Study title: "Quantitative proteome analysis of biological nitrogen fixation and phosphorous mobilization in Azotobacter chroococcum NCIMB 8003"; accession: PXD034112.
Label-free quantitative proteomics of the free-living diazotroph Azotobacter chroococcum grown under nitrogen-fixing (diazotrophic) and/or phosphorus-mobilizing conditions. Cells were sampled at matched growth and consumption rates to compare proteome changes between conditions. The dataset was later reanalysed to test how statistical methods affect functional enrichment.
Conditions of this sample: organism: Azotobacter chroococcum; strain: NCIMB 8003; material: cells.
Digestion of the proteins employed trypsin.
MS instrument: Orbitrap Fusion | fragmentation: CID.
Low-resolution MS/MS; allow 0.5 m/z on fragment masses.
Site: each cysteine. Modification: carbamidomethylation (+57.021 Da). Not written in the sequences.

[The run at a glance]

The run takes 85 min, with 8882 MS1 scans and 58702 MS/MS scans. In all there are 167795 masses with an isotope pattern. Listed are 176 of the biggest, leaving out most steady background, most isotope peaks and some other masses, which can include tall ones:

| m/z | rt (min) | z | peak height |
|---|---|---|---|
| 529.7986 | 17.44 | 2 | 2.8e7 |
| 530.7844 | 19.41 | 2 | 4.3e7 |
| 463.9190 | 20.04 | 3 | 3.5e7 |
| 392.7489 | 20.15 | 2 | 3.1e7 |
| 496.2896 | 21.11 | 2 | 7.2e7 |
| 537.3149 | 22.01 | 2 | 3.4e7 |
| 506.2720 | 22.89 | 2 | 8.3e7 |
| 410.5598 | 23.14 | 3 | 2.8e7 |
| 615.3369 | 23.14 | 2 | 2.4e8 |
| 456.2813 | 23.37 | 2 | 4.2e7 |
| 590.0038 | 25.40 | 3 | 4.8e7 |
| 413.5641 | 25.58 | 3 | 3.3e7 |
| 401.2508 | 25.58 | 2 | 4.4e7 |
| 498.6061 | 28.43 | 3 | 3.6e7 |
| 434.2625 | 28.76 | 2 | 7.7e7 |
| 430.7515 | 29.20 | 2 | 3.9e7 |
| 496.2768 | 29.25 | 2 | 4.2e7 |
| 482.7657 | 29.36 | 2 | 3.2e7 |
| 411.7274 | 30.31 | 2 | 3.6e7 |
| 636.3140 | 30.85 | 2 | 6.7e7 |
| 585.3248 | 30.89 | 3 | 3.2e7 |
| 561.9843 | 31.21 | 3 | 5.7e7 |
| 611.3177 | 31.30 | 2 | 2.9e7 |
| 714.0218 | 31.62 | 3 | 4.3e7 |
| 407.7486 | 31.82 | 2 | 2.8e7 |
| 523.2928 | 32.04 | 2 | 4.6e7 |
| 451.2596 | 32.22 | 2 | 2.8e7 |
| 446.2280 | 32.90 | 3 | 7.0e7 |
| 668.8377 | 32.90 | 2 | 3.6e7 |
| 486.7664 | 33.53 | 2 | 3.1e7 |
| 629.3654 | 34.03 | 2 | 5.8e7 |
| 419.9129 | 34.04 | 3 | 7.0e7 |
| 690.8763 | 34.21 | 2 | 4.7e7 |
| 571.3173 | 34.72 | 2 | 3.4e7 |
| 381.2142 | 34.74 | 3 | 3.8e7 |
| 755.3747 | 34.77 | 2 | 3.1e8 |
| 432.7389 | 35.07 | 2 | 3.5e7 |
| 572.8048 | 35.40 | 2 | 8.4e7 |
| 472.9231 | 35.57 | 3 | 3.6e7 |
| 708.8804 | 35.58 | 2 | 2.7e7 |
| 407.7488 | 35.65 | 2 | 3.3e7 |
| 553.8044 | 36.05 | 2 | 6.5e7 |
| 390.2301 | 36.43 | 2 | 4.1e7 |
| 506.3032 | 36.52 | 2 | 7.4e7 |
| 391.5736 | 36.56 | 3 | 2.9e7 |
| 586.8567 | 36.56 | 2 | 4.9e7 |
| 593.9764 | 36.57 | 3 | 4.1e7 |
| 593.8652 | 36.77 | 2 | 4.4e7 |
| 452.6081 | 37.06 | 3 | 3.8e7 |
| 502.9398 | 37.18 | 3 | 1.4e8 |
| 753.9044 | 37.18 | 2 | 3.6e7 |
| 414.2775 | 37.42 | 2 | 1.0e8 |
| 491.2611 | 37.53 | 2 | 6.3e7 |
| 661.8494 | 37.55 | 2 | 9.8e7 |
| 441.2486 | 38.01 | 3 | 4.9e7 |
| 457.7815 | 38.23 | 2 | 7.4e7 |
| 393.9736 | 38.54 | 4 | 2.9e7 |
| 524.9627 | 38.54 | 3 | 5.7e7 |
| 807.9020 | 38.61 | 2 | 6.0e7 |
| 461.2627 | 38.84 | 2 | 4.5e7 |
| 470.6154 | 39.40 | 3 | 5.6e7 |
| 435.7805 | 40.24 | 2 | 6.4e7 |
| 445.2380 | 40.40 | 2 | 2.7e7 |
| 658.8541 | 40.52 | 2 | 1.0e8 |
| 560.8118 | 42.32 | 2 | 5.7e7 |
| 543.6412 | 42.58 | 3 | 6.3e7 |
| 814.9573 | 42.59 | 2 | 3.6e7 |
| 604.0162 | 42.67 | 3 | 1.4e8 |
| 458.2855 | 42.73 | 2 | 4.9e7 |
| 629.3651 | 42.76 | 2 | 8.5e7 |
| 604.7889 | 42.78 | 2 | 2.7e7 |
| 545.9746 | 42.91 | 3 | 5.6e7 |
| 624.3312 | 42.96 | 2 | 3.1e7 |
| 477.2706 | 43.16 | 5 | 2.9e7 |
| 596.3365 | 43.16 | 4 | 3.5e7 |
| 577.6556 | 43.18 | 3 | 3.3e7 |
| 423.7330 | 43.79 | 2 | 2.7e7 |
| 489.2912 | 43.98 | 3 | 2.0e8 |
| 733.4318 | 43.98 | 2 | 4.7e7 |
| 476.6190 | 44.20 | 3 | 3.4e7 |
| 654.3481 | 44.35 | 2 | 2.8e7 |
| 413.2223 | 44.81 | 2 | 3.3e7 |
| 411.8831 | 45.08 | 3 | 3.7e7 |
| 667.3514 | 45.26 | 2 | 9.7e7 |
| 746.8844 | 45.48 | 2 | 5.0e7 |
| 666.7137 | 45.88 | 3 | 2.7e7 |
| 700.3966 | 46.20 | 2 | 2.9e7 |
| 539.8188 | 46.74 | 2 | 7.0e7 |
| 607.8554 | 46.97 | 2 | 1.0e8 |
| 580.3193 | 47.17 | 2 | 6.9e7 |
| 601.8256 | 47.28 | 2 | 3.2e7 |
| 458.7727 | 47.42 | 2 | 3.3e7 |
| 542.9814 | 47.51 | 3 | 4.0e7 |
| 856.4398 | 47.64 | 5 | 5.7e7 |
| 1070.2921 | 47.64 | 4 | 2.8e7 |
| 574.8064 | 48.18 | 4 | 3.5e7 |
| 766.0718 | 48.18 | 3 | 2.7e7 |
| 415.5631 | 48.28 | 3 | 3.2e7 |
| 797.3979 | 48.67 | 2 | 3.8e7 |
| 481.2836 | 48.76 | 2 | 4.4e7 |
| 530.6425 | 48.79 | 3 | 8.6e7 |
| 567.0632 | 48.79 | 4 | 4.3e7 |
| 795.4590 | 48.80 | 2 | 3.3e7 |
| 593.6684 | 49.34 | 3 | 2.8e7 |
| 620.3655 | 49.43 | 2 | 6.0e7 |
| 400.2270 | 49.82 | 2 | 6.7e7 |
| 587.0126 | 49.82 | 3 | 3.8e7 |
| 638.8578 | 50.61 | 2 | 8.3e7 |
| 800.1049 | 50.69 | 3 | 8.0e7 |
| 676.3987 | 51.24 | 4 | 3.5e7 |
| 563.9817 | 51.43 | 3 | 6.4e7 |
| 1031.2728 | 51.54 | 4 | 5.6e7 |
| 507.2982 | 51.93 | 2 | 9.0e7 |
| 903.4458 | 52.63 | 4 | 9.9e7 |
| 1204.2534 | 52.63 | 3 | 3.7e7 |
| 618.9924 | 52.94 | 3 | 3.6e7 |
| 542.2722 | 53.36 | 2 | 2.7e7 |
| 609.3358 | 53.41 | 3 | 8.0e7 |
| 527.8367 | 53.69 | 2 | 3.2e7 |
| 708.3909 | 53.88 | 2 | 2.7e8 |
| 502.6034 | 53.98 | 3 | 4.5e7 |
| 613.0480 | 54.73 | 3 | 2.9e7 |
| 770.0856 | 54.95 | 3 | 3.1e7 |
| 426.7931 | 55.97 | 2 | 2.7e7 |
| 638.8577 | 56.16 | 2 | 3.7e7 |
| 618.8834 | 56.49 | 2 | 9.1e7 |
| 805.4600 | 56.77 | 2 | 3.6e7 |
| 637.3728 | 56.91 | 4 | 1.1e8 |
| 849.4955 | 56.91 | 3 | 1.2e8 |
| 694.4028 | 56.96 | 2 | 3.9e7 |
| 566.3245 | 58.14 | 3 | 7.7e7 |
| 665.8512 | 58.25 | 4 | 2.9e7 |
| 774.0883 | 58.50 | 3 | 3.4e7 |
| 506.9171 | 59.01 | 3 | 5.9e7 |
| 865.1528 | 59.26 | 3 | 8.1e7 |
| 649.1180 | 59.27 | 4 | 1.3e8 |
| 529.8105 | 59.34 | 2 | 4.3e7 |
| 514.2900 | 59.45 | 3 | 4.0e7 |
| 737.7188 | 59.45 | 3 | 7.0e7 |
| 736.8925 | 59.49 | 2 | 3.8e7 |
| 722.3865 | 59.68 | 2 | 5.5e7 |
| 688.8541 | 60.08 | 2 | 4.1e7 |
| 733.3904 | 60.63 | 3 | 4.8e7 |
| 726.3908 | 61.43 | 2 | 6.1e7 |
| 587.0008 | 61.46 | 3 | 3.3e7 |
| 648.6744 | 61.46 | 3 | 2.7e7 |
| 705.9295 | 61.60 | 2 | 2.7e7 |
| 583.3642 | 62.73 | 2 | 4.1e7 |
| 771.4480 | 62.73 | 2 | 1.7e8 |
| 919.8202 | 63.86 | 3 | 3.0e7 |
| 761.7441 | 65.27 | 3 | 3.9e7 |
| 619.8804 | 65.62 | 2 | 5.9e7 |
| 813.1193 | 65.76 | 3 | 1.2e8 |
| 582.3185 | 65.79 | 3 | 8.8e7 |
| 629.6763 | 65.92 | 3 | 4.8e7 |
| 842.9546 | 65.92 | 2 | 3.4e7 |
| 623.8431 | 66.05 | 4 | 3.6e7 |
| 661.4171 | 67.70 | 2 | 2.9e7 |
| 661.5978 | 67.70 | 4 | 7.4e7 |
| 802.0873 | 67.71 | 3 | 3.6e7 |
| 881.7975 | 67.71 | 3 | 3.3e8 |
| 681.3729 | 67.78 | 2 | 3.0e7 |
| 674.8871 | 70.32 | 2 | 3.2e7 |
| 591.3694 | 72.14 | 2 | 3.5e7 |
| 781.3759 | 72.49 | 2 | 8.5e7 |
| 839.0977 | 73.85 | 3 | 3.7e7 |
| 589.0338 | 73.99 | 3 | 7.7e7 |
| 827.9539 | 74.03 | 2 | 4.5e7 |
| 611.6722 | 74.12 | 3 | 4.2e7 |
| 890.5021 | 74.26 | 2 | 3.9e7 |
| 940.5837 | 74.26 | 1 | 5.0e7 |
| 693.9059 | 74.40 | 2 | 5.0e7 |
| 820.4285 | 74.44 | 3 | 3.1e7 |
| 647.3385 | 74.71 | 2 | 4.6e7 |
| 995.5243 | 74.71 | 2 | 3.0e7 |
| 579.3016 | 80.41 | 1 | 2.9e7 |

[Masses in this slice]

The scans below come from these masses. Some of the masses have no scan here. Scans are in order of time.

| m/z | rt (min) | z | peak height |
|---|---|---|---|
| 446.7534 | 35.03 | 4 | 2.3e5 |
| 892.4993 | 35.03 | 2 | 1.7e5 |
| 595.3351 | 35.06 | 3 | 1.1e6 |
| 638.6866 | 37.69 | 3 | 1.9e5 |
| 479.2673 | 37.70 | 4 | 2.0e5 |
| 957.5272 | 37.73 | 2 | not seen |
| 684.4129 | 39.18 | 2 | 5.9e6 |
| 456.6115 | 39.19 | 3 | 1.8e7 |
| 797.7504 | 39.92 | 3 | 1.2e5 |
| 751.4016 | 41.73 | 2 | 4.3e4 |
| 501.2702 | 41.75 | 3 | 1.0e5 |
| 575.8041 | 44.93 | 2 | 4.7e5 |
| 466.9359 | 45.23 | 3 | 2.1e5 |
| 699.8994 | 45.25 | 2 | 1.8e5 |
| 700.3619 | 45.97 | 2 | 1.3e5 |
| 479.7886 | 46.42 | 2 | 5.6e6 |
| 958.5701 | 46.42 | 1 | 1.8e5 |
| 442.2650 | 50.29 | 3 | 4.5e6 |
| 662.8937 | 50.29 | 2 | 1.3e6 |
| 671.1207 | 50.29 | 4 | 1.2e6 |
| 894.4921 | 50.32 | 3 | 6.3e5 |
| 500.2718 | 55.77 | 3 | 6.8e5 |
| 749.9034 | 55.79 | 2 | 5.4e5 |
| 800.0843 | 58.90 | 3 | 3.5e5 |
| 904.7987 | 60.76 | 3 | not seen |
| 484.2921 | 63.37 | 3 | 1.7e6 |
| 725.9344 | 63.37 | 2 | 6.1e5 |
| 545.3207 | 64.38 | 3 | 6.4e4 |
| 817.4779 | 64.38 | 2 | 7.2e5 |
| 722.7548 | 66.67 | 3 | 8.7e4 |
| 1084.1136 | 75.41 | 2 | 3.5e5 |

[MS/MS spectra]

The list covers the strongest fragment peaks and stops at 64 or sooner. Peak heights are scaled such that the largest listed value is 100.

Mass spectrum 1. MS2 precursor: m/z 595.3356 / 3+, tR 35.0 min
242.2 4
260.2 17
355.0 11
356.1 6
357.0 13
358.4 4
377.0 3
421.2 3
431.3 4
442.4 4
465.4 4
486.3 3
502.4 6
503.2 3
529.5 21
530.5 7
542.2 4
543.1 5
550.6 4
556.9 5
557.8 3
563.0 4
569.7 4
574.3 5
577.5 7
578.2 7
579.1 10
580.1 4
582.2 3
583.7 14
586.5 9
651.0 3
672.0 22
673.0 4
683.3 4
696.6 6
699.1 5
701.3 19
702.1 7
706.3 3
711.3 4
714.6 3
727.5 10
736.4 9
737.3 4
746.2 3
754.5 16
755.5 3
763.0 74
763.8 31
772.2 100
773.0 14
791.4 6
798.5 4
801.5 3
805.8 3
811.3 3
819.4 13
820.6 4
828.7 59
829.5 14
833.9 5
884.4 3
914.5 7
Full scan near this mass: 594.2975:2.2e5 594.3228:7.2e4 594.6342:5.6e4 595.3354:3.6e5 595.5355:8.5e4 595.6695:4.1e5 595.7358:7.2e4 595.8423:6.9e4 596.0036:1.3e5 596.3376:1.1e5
Top candidate: KIAEGLDAAGRAQQDLK
ID confidence: near certain, 99%
Lower-ranked matches: none close
Labelled peaks:
y2 260.2
y10 2+ 529.5
y13 2+ 672.0
b7 727.5
y14 2+ 736.4
b15 2+ 763.0
y15 2+ 772.2
b8 798.5
b16 2+ or y16-H2O 2+ 819.4
y16 2+ 828.7

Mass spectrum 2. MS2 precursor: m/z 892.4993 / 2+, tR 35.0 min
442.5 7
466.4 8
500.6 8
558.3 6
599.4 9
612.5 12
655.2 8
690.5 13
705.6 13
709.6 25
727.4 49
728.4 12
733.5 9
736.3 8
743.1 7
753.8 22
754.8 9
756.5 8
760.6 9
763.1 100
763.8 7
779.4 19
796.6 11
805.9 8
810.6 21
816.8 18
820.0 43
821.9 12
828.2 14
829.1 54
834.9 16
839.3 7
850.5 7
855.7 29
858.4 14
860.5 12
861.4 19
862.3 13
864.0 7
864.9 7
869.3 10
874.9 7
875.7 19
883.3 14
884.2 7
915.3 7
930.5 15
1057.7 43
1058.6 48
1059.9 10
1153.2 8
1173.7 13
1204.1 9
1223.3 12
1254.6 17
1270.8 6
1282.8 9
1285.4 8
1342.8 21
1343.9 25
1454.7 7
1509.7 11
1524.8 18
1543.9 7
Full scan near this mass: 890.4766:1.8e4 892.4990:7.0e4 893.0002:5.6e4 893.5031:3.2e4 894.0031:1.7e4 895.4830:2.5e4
Top candidate: KIAEGLDAAGRAQQDLK
ID confidence: near certain, 99%
Lower-ranked matches: none close
Labelled peaks:
b4 442.5
b6 612.5
b14 2+ 705.6
b7 727.4
b7 isotope 728.4
y14 2+ 736.3
b15 2+ or y15-H2O 2+ 763.1
y7 858.4
precursor-H2O 2+ 883.3
y10 1057.7
y13 1342.8
y14-NH3 1454.7
b15 1524.8

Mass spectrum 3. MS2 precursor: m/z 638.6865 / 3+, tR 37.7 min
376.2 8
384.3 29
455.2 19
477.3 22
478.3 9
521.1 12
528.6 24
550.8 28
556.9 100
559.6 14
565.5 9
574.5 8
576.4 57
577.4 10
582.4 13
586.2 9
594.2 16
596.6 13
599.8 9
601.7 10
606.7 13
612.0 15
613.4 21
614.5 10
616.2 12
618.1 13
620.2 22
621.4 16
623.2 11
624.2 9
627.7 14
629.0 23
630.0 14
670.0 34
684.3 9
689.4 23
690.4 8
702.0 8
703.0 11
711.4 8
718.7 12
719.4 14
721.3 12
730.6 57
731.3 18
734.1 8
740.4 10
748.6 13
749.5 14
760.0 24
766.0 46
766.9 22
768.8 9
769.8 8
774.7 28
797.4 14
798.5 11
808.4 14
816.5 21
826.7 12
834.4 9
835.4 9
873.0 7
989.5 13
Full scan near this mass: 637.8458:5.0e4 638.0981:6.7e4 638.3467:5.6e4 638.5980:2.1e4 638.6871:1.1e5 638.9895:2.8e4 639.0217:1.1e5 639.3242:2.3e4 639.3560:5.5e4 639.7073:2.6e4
Top candidate: VFHAGTALKDGQIVTSGGR
ID confidence: near certain, 99%
Lower-ranked matches: none close
Labelled peaks:
y4 376.2
b3 384.3
b4 455.2
y5 477.3
y5 isotope 478.3
y17 3+ 556.9
y11 2+ 559.6
y6 576.4
y6 isotope 577.4
b6 or b12 2+ 613.4
b13 2+ 670.0
b7 684.3
y7 689.4
y7 isotope 690.4
y14 2+ 702.0
b14 2+ 719.4
y15 2+ 730.6
y16 2+ 766.0
b8 797.4
y17 2+ 834.4
y10 989.5

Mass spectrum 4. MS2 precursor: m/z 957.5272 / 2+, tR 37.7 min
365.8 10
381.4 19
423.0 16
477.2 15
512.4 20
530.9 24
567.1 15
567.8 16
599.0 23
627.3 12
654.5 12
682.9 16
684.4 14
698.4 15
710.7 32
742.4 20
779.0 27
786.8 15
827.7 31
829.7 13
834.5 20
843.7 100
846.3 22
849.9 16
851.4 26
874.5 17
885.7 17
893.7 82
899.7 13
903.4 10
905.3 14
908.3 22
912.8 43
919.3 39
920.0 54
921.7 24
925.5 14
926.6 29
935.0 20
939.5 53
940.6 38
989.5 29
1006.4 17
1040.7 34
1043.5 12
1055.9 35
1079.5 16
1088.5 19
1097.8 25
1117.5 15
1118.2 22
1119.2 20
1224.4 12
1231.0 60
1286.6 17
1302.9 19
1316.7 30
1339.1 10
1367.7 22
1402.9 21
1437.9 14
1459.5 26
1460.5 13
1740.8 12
Same neutral mass as scan 3, in a different charge state and at about the same time. The peaks in common include scan 3's b7, y5, y10 and y17 2+.
Top candidate: VFHAGTALKDGQIVTSGGR
ID confidence: near certain, 99%
Lower-ranked matches: none close
Labelled peaks:
y5 477.2
b5 512.4
b7 684.4
y17 2+ 834.5
y9 874.5
y18 2+ 908.3
b9 925.5
y10 989.5
b10 1040.7
b11 1097.8
y11 1117.5
y12 1231.0
y14 1402.9
b14 1437.9

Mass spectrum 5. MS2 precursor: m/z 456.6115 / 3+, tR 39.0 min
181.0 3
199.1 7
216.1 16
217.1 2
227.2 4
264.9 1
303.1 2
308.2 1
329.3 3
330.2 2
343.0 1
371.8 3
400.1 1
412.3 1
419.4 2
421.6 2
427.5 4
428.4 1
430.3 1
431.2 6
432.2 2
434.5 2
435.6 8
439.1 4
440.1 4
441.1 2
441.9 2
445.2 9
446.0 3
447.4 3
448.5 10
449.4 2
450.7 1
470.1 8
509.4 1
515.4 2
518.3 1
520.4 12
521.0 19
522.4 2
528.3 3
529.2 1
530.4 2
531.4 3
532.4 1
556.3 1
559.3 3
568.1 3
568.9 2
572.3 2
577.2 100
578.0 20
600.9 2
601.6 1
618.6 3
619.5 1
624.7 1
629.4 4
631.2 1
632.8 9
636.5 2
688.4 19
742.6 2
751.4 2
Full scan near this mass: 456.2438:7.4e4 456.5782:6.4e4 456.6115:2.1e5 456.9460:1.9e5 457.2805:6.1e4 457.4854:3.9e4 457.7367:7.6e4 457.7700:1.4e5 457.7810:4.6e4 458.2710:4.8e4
Top candidate: SQITPISIPQRK
ID confidence: near certain, 99%
Lower-ranked matches: none close
Labelled peaks:
b2-NH3 199.1
b2 216.1
b3 329.3
y3 431.2
y3 isotope 432.2
y9 2+ 520.4
y4 528.3
y4 isotope 529.2
y10 2+ 577.2

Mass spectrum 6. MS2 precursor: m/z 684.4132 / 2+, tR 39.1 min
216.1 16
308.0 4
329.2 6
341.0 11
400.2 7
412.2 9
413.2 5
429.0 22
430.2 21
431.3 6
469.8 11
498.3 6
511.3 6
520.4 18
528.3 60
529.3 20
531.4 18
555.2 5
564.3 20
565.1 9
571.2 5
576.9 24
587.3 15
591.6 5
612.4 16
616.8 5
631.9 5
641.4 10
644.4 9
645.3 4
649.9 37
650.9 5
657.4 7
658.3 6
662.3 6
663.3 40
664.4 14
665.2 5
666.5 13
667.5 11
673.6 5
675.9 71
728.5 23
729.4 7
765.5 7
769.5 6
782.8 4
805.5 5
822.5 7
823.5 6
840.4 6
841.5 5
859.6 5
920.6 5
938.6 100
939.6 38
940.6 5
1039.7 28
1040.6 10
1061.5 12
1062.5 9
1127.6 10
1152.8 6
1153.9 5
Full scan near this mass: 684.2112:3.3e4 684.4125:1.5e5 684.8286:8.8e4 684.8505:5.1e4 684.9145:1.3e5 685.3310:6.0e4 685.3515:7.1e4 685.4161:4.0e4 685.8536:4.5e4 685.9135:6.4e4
The same neutral mass as scan 5, in a different charge state and at about the same time. Recurring here: that scan's b2, b3, y3, y4, y9 2+ and y10 2+.
Top candidate: SQITPISIPQRK
ID confidence: near certain, 99%
Lower-ranked matches: none close
Labelled peaks:
b2 216.1
b3 329.2
b4-H2O 412.2
y3 431.3
y8 2+ 469.8
y4-NH3 511.3
y9 2+ 520.4
y4 528.3
y4 isotope 529.3
y10 2+ 576.9
a6 612.4
y5 641.4
precursor-H2O 2+ 675.9
y6 728.5
y6 isotope 729.4
b8-H2O 822.5
b8 840.4
y8 938.6
y8 isotope 939.6
y9 1039.7
y9 isotope 1040.6
y10 1152.8
y10 isotope 1153.9

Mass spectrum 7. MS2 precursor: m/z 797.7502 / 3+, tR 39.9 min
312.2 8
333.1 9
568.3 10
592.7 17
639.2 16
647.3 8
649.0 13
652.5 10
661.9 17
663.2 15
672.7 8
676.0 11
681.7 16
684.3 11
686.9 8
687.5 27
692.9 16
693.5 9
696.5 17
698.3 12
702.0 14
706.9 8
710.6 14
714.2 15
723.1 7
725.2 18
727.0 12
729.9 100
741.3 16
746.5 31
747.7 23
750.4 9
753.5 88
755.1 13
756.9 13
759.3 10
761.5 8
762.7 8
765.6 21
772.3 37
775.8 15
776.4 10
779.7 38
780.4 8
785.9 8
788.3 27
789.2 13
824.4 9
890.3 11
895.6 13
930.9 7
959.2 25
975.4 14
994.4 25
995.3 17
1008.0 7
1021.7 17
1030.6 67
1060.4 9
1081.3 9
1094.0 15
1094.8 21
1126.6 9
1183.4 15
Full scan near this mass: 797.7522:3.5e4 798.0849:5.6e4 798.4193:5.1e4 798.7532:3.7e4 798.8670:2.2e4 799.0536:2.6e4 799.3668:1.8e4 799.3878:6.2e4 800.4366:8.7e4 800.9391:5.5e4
Top candidate: AKVTDKAVSYEEAVKPAEAAQAD
ID confidence: very likely, 90%
Lower-ranked matches: none close
Labelled peaks:
y3 333.1
b12-H2O 2+ 652.5
b7 714.2
b21 3+ 729.9
y14 2+ or b14 2+ 746.5
b22 3+ 753.5
y8 772.3
b18 2+ 959.2
b19 2+ 994.4
b21 2+ 1094.0

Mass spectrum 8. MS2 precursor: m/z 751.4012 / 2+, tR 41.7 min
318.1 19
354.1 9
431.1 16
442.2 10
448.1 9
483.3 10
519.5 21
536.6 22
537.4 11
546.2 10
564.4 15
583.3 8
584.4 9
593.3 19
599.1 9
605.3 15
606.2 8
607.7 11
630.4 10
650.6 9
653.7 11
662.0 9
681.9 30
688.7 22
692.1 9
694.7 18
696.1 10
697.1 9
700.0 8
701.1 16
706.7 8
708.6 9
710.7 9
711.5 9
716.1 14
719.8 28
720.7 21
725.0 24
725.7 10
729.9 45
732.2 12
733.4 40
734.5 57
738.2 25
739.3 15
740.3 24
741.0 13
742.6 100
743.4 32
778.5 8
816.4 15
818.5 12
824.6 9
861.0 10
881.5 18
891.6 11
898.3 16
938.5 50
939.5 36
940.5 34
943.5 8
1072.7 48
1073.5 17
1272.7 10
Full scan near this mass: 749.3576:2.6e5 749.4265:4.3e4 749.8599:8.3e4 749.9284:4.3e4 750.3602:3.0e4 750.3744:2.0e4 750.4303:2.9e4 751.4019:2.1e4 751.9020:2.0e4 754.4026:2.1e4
Top candidate: EYTAVGGGALTLHGR
ID confidence: very likely, 90%
Lower-ranked matches: none close
Labelled peaks:
y11 2+ 519.5
b5-H2O 546.2
b5 564.4
y5 583.3
a6 593.3
y13 2+ 605.3
precursor-H2O 2+ 742.6
y8 824.6
y9 881.5
y10 938.5
y10 isotope 939.5

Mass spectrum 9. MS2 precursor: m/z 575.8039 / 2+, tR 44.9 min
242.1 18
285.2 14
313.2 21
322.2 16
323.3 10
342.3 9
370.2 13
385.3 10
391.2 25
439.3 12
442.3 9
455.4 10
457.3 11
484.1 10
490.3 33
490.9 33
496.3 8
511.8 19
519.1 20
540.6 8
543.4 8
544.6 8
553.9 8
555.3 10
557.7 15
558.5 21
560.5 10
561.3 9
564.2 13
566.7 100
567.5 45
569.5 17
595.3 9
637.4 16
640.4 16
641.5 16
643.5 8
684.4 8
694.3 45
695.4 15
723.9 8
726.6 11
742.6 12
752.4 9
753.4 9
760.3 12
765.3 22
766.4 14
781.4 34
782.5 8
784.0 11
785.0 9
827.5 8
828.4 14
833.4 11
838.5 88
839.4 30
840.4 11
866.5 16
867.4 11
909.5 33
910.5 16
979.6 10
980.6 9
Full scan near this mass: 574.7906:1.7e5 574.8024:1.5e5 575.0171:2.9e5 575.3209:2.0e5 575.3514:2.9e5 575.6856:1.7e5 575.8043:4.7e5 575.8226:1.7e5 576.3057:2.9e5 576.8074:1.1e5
Top candidate: AGLAGSGFVTDR
ID confidence: near certain, 99%
Lower-ranked matches: none close
Labelled peaks:
b3 242.1
a4 285.2
b4 313.2
a5 342.3
b5 370.2
y3 391.2
b6-H2O 439.3
y9 2+ 455.4
b6 457.3
y4 490.3
b7-H2O 496.3
y10 2+ 511.8
precursor-H2O 2+ 566.7
y5 637.4
y6 694.3
y6 isotope 695.4
y7 781.4
y7 isotope 782.5
y8 838.5
y8 isotope 839.4
y9 909.5
y9 isotope 910.5

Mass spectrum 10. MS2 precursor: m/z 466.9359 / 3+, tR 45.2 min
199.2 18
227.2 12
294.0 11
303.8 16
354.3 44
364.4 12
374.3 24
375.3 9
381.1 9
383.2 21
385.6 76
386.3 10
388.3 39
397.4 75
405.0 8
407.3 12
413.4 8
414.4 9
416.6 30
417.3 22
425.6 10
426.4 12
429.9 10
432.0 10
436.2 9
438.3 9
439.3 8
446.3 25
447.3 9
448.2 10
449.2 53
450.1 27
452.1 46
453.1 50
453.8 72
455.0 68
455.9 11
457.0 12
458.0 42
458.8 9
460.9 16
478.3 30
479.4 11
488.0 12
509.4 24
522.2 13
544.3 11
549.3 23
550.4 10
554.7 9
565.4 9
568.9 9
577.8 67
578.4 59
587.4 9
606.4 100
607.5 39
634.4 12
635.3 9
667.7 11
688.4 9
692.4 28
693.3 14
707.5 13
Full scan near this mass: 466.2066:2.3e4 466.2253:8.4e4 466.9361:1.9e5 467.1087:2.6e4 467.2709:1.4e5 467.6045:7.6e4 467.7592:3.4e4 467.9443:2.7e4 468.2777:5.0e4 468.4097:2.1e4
Top candidate: IIHAADATGAAIFK
ID confidence: near certain, 99%
Lower-ranked matches: none close
Labelled peaks:
a2 199.2
b2 227.2
y2 294.0
y7 2+ 354.3
b3 364.4
b8 2+ 397.4
y3 407.3
y4 478.3
y4 isotope 479.4
y5 549.3
y5 isotope 550.4
y6 606.4
y6 isotope 607.5
b7 692.4
b7 isotope 693.3
y7 707.5

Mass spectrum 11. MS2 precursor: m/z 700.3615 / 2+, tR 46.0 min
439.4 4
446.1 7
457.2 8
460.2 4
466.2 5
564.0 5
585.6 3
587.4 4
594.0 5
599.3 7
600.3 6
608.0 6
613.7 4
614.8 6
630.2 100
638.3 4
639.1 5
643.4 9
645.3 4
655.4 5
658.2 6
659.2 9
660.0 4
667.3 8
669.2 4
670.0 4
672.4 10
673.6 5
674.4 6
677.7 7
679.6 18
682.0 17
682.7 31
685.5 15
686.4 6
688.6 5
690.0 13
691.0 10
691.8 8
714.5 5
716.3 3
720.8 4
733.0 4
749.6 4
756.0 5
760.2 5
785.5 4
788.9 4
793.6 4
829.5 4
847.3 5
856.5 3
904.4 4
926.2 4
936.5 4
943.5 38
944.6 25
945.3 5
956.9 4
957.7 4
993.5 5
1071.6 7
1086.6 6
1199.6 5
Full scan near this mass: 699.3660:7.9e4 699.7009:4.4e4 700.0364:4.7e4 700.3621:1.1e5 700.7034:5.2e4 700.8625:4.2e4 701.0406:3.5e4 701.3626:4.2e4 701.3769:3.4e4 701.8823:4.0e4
Top candidate: SIGAQPQEEWVR
ID confidence: very likely, 90%
Lower-ranked matches: none close
Labelled peaks:
b5-H2O 439.4
b5 457.2
y3 460.2
y6-NH3 829.5
y7 943.5
y7 isotope 944.6
y8 1071.6
y10 1199.6

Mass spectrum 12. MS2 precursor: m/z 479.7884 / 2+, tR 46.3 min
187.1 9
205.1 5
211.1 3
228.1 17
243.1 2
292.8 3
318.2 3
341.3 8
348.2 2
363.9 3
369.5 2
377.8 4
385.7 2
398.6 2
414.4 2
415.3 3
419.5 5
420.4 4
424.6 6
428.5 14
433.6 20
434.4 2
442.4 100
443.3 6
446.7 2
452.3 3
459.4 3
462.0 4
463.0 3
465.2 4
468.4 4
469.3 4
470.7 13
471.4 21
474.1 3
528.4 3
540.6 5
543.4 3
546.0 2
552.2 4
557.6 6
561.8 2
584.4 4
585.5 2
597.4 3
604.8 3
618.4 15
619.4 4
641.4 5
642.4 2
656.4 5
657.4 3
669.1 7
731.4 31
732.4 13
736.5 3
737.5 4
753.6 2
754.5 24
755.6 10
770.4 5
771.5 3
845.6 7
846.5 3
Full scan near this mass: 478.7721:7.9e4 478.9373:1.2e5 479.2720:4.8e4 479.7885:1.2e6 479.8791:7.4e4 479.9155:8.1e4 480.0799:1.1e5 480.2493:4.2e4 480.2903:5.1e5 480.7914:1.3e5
Top candidate: INLKATLEG
ID confidence: near certain, 99%
Lower-ranked matches: none close
Labelled peaks:
y2-H2O 187.1
y2 205.1
b2-NH3 211.1
b2 228.1
y3 318.2
b3 341.3
b8 2+ 442.4
b4-NH3 452.3
precursor-H2O 2+ 470.7
y6 618.4
y6 isotope 619.4
b6 641.4
b6 isotope 642.4
y7 731.4
y7 isotope 732.4
b7-H2O 736.5
b7-NH3 737.5
b7 754.5
b7 isotope 755.6
y8 845.6
y8 isotope 846.5

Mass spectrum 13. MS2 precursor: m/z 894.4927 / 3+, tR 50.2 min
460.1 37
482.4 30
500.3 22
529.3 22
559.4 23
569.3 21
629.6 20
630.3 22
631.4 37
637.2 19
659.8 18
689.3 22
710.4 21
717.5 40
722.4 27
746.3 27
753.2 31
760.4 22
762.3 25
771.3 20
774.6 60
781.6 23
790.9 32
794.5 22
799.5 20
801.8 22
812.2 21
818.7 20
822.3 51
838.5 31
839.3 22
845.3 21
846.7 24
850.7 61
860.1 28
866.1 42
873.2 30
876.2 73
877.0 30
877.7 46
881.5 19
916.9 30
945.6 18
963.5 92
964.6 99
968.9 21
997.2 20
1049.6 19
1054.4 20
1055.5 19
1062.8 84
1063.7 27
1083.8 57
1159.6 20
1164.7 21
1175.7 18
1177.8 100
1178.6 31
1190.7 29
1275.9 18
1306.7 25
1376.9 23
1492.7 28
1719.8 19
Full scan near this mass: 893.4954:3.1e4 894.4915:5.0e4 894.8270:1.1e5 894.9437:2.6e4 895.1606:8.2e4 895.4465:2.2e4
Top candidate: SIQSTGFKSLQEGQQVSFVAVKGQK
ID confidence: near certain, 99%
Lower-ranked matches: none close
Labelled peaks:
y4 460.1
y9 2+ 482.4
b5-NH3 500.3
y5 559.4
y6 630.3
y12 2+ 659.8
b14 2+ 746.3
y14 2+ 753.2
b16 2+ 860.1
y8 876.2
y17 2+ 916.9
y9-H2O 945.6
y9 963.5
b10 1049.6
y19 2+ 1054.4
y10 1062.8
y10 isotope 1063.7
b11-H2O 1159.6
b22 2+ 1175.7
y11 1190.7
b12 1306.7

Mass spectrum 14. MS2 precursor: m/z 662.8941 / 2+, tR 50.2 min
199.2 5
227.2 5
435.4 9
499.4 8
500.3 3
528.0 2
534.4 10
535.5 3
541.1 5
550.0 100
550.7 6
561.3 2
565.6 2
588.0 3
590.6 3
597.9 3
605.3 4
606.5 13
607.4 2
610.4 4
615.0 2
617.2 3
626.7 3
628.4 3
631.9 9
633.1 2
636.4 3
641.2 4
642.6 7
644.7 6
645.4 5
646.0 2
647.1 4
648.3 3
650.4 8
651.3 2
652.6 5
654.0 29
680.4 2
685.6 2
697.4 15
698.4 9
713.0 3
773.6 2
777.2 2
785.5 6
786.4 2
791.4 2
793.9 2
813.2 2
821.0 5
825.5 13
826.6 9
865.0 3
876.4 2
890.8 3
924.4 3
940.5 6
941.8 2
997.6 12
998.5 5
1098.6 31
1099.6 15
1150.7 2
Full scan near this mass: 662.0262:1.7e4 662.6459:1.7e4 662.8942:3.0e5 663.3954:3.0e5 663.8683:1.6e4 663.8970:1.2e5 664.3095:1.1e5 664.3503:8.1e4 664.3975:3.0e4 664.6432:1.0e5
Top candidate: LITGDKYVFIR
ID confidence: near certain, 99%
Lower-ranked matches: none close
Labelled peaks:
a2 199.2
b2 227.2
y3 435.4
b5 500.3
y4 534.4
y4 isotope 535.5
y9 2+ 550.0
y10 2+ 606.5
b6-H2O 610.4
b6 628.4
precursor-H2O 2+ 654.0
y5-NH3 680.4
y5 697.4
y5 isotope 698.4
b7 791.4
y6 825.5
y7 940.5
y8 997.6
y8 isotope 998.5
y9 1098.6
y9 isotope 1099.6
b10 1150.7

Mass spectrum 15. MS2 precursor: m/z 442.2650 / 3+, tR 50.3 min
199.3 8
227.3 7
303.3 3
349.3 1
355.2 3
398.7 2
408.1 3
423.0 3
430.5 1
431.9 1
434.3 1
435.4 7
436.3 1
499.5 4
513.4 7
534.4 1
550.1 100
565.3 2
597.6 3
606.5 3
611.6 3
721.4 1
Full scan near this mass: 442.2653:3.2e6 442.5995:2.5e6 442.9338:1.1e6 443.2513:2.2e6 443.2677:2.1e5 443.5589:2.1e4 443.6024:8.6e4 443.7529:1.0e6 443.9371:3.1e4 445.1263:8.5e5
The same neutral mass as scan 14, in a different charge state and at about the same time. Shared peaks include scan 14's b2, y3, y9 2+ and y10 2+.
Top candidate: LITGDKYVFIR
ID confidence: near certain, 99%
Lower-ranked matches: none close
Labelled peaks:
a2 199.3
b2 227.3
y3 435.4
y3 isotope 436.3
y8 2+ 499.5
y9 2+ 550.1
y10-H2O 2+ 597.6
y10 2+ 606.5

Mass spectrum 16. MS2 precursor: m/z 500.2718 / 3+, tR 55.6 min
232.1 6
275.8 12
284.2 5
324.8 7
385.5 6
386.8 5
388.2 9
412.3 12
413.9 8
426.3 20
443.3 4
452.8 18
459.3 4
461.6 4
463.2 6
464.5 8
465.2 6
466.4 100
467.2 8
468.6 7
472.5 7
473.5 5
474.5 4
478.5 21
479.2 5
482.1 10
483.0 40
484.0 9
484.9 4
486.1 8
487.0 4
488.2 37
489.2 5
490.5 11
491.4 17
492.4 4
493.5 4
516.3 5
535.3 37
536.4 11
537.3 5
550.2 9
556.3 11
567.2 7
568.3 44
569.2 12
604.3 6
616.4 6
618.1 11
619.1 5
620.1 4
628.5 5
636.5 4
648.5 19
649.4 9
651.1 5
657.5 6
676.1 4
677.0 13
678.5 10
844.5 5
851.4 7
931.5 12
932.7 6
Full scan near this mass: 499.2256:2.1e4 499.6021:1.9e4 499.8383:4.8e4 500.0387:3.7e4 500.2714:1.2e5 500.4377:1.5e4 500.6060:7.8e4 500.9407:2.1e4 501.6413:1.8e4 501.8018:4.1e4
Top candidate: HQQSSPWLFGAIK
ID confidence: near certain, 99%
Lower-ranked matches: none close
Labelled peaks:
y4 388.2
b7 2+ 426.3
b4-H2O 463.2
y8 2+ 466.4
b8 2+ 483.0
y5 535.3
y5 isotope 536.4
b5-H2O 550.2
b9 2+ 556.3
b5 568.3
b5 isotope 569.2
y6 648.5
y6 isotope 649.4
b12 2+ 677.0
b7 851.4
y8 931.5
y8 isotope 932.7

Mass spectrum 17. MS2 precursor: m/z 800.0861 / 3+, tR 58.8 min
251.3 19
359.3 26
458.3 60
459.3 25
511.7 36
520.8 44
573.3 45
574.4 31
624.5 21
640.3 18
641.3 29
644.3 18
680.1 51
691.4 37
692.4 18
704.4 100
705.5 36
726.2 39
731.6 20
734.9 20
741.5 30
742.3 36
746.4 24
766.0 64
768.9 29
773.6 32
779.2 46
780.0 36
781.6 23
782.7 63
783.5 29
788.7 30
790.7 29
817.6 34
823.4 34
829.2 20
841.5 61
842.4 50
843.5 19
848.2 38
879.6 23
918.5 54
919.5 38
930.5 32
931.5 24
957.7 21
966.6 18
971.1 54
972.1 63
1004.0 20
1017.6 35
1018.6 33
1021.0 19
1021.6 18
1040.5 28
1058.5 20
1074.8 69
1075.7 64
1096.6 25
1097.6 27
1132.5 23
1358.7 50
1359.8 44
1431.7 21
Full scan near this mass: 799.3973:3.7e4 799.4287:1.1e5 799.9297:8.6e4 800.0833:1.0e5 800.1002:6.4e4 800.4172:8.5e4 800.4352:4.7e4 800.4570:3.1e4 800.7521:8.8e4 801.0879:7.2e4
Top candidate: HLNEFTVKAPEDVTLMDVSPR
ID confidence: near certain, 99%
Lower-ranked matches: none close
Labelled peaks:
b2 251.3
y3 359.3
y4 458.3
y4 isotope 459.3
b9 2+ 520.8
y5 573.3
b5 641.3
y12 2+ 680.1
b12 2+ 691.4
y6 704.4
y6 isotope 705.5
b20 3+ or b6 742.3
y7 817.6
y15 2+ 829.2
b7 841.5
b15 2+ 848.2
y16 2+ 879.6
y8 918.5
y8 isotope 919.5
b17 2+ 971.1
y9 1017.6
b18 2+ 1021.0
b9 1040.5
y19 2+ 1074.8
y12 1358.7
y12 isotope 1359.8

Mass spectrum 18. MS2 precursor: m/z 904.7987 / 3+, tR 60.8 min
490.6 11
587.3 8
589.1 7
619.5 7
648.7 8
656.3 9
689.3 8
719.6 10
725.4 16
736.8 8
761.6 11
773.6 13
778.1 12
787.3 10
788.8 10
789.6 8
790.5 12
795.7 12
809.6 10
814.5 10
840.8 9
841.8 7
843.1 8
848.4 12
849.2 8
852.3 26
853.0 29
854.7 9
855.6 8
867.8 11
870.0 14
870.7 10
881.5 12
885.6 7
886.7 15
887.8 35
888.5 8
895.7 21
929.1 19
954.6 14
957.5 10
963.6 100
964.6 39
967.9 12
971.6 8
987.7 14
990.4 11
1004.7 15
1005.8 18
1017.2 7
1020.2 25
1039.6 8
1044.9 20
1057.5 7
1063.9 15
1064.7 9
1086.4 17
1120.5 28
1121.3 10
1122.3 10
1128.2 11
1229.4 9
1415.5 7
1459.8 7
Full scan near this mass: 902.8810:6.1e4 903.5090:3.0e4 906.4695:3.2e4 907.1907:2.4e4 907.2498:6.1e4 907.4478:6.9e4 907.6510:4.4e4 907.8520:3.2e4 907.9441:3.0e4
Top candidate: none found

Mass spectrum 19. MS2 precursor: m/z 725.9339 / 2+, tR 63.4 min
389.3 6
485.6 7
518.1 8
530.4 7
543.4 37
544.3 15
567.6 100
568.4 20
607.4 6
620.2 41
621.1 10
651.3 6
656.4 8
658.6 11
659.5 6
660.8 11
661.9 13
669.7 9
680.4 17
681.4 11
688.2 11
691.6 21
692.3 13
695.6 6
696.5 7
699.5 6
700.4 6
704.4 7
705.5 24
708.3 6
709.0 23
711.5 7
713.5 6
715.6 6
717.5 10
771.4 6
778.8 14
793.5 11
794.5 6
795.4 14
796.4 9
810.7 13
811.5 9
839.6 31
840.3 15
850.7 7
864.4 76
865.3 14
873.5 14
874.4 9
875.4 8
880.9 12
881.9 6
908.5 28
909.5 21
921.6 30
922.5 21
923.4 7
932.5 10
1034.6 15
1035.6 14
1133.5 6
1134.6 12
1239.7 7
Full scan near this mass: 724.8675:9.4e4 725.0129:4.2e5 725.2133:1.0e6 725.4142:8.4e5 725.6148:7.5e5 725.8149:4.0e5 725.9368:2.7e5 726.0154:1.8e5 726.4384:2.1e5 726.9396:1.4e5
Top candidate: LVGFLGALHPELGK
ID confidence: near certain, 99%
Lower-ranked matches: none close
Labelled peaks:
a4 389.3
b5 530.4
y5 543.4
y5 isotope 544.3
y12 2+ 620.2
b7 658.6
b7 isotope 659.5
y6 680.4
b8 771.4
y7 793.5
y7 isotope 794.5
y8 864.4
y8 isotope 865.3
b9 908.5
b9 isotope 909.5
y9 921.6
y9 isotope 922.5
y10 1034.6
b11 1134.6

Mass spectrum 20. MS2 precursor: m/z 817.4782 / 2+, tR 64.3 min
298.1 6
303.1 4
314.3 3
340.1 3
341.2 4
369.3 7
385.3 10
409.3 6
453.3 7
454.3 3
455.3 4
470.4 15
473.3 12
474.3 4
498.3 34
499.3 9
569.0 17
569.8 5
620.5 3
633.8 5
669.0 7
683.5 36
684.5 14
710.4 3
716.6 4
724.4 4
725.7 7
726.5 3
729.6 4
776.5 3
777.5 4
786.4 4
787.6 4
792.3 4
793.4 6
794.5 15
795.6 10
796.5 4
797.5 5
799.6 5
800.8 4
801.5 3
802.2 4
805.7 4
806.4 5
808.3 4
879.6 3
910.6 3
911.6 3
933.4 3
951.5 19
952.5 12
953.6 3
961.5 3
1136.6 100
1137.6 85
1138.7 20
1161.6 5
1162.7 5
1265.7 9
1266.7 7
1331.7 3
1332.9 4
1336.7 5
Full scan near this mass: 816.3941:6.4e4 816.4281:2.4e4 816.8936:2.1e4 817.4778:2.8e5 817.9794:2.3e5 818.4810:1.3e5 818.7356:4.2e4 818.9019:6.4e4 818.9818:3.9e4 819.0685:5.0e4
Top candidate: ALLAEPEVQPIGLGAR
ID confidence: near certain, 99%
Lower-ranked matches: none close
Labelled peaks:
b3 298.1
y3 303.1
a4 341.2
b4 369.3
y5-H2O 455.3
a5 470.4
y5 473.3
y5 isotope 474.3
b5 498.3
b5 isotope 499.3
y11 2+ 569.0
y13 2+ 669.0
y7 683.5
y7 isotope 684.5
b7 724.4
y8-H2O 793.4
y8-NH3 794.5
y8-NH3 isotope 795.6
y9 910.6
b9-H2O 933.4
b9 951.5
b9 isotope 952.5
y11 1136.6
y11 isotope 1137.6
b11 1161.6
y12 1265.7
y12 isotope 1266.7
b13 1331.7
y13 1336.7

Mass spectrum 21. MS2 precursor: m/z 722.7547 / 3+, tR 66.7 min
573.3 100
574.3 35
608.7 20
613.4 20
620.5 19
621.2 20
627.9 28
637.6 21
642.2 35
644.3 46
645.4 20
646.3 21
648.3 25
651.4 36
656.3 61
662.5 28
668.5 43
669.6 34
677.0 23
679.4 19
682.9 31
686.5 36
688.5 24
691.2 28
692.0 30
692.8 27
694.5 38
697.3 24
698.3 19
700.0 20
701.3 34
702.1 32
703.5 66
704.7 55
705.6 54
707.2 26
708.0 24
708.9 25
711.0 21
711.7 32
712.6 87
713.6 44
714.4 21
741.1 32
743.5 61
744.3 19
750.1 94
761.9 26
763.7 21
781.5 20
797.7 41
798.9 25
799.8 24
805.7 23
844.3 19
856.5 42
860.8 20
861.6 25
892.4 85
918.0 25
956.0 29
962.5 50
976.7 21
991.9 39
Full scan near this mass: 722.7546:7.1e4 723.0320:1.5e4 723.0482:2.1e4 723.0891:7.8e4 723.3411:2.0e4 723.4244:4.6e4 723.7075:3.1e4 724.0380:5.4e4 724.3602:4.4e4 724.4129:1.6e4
Top candidate: LAAQGQVPERIFLVAPAVMR
ID confidence: near certain, 99%
Lower-ranked matches: none close
Labelled peaks:
y5 573.3
y5 isotope 574.3
y6 644.3
y6 isotope 645.4
b12 2+ 656.3
y12 2+ 701.3
b13 2+ 712.6
y7 743.5
y7 isotope 744.3
y13 2+ 750.1
b14 2+ 761.9
b15 2+ 797.7
y8 856.5
y17 2+ 956.0
y18 2+ 991.9

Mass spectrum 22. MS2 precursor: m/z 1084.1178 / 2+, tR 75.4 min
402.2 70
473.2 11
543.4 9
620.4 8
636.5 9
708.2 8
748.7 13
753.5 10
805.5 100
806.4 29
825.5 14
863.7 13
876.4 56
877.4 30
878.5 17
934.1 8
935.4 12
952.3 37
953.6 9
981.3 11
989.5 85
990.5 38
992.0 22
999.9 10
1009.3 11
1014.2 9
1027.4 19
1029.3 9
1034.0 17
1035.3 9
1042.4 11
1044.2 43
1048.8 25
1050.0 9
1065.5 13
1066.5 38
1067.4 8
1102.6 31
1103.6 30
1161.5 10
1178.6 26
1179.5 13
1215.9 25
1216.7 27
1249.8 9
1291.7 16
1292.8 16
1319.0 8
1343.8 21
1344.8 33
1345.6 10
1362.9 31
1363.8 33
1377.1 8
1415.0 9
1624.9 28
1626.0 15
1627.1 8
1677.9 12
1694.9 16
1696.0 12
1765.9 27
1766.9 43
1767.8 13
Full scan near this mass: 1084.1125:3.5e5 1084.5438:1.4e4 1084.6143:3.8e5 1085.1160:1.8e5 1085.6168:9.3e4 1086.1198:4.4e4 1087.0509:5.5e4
Top candidate: WIENPLAQLILAGQFAPGTK
ID confidence: near certain, 99%
Lower-ranked matches: none close
Labelled peaks:
y4 402.2
y5 473.2
b4 543.4
y6 620.4
y14 2+ 708.2
b6 753.5
y8 805.5
y9 876.4
y9 isotope 877.4
b8-NH3 935.4
b8 952.3
y10 989.5
y10 isotope 990.5
b9 1065.5
y11 1102.6
b10-NH3 1161.5
b10 1178.6
b10 isotope 1179.5
b11 1291.7
b11 isotope 1292.8
y13 1343.8
b12-H2O 1344.8
b12 1362.9
b12 isotope 1363.8
y16 1624.9
y16 isotope 1626.0
b15-NH3 1677.9
b15 1694.9
b15 isotope 1696.0
b16 1765.9

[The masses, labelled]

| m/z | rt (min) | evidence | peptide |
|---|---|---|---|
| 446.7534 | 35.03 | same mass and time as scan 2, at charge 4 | KIAEGLDAAGRAQQDLK |
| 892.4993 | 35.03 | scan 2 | KIAEGLDAAGRAQQDLK |
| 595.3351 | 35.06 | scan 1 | KIAEGLDAAGRAQQDLK |
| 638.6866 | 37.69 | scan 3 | VFHAGTALKDGQIVTSGGR |
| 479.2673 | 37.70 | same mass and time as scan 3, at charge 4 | VFHAGTALKDGQIVTSGGR |
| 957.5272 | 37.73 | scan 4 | VFHAGTALKDGQIVTSGGR |
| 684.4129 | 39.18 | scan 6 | SQITPISIPQRK |
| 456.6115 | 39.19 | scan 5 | SQITPISIPQRK |
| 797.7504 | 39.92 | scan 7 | AKVTDKAVSYEEAVKPAEAAQAD |
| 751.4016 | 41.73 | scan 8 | EYTAVGGGALTLHGR |
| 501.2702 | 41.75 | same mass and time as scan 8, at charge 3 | EYTAVGGGALTLHGR |
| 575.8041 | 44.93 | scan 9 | AGLAGSGFVTDR |
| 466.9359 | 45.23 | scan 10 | IIHAADATGAAIFK |
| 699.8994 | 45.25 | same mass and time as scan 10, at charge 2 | IIHAADATGAAIFK |
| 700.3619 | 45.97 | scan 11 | SIGAQPQEEWVR |
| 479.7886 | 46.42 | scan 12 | INLKATLEG |
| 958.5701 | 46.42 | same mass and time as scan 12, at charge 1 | INLKATLEG |
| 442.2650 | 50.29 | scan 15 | LITGDKYVFIR |
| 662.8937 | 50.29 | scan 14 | LITGDKYVFIR |
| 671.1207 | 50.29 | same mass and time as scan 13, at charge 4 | SIQSTGFKSLQEGQQVSFVAVKGQK |
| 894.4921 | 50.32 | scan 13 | SIQSTGFKSLQEGQQVSFVAVKGQK |
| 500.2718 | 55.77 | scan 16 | HQQSSPWLFGAIK |
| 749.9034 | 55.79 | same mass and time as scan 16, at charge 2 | HQQSSPWLFGAIK |
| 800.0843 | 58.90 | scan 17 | HLNEFTVKAPEDVTLMDVSPR |
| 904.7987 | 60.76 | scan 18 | unassigned |
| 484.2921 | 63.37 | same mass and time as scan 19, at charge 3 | LVGFLGALHPELGK |
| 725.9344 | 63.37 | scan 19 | LVGFLGALHPELGK |
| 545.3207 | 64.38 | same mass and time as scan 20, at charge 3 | ALLAEPEVQPIGLGAR |
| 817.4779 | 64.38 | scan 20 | ALLAEPEVQPIGLGAR |
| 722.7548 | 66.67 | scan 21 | LAAQGQVPERIFLVAPAVMR |
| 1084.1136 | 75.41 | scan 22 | WIENPLAQLILAGQFAPGTK |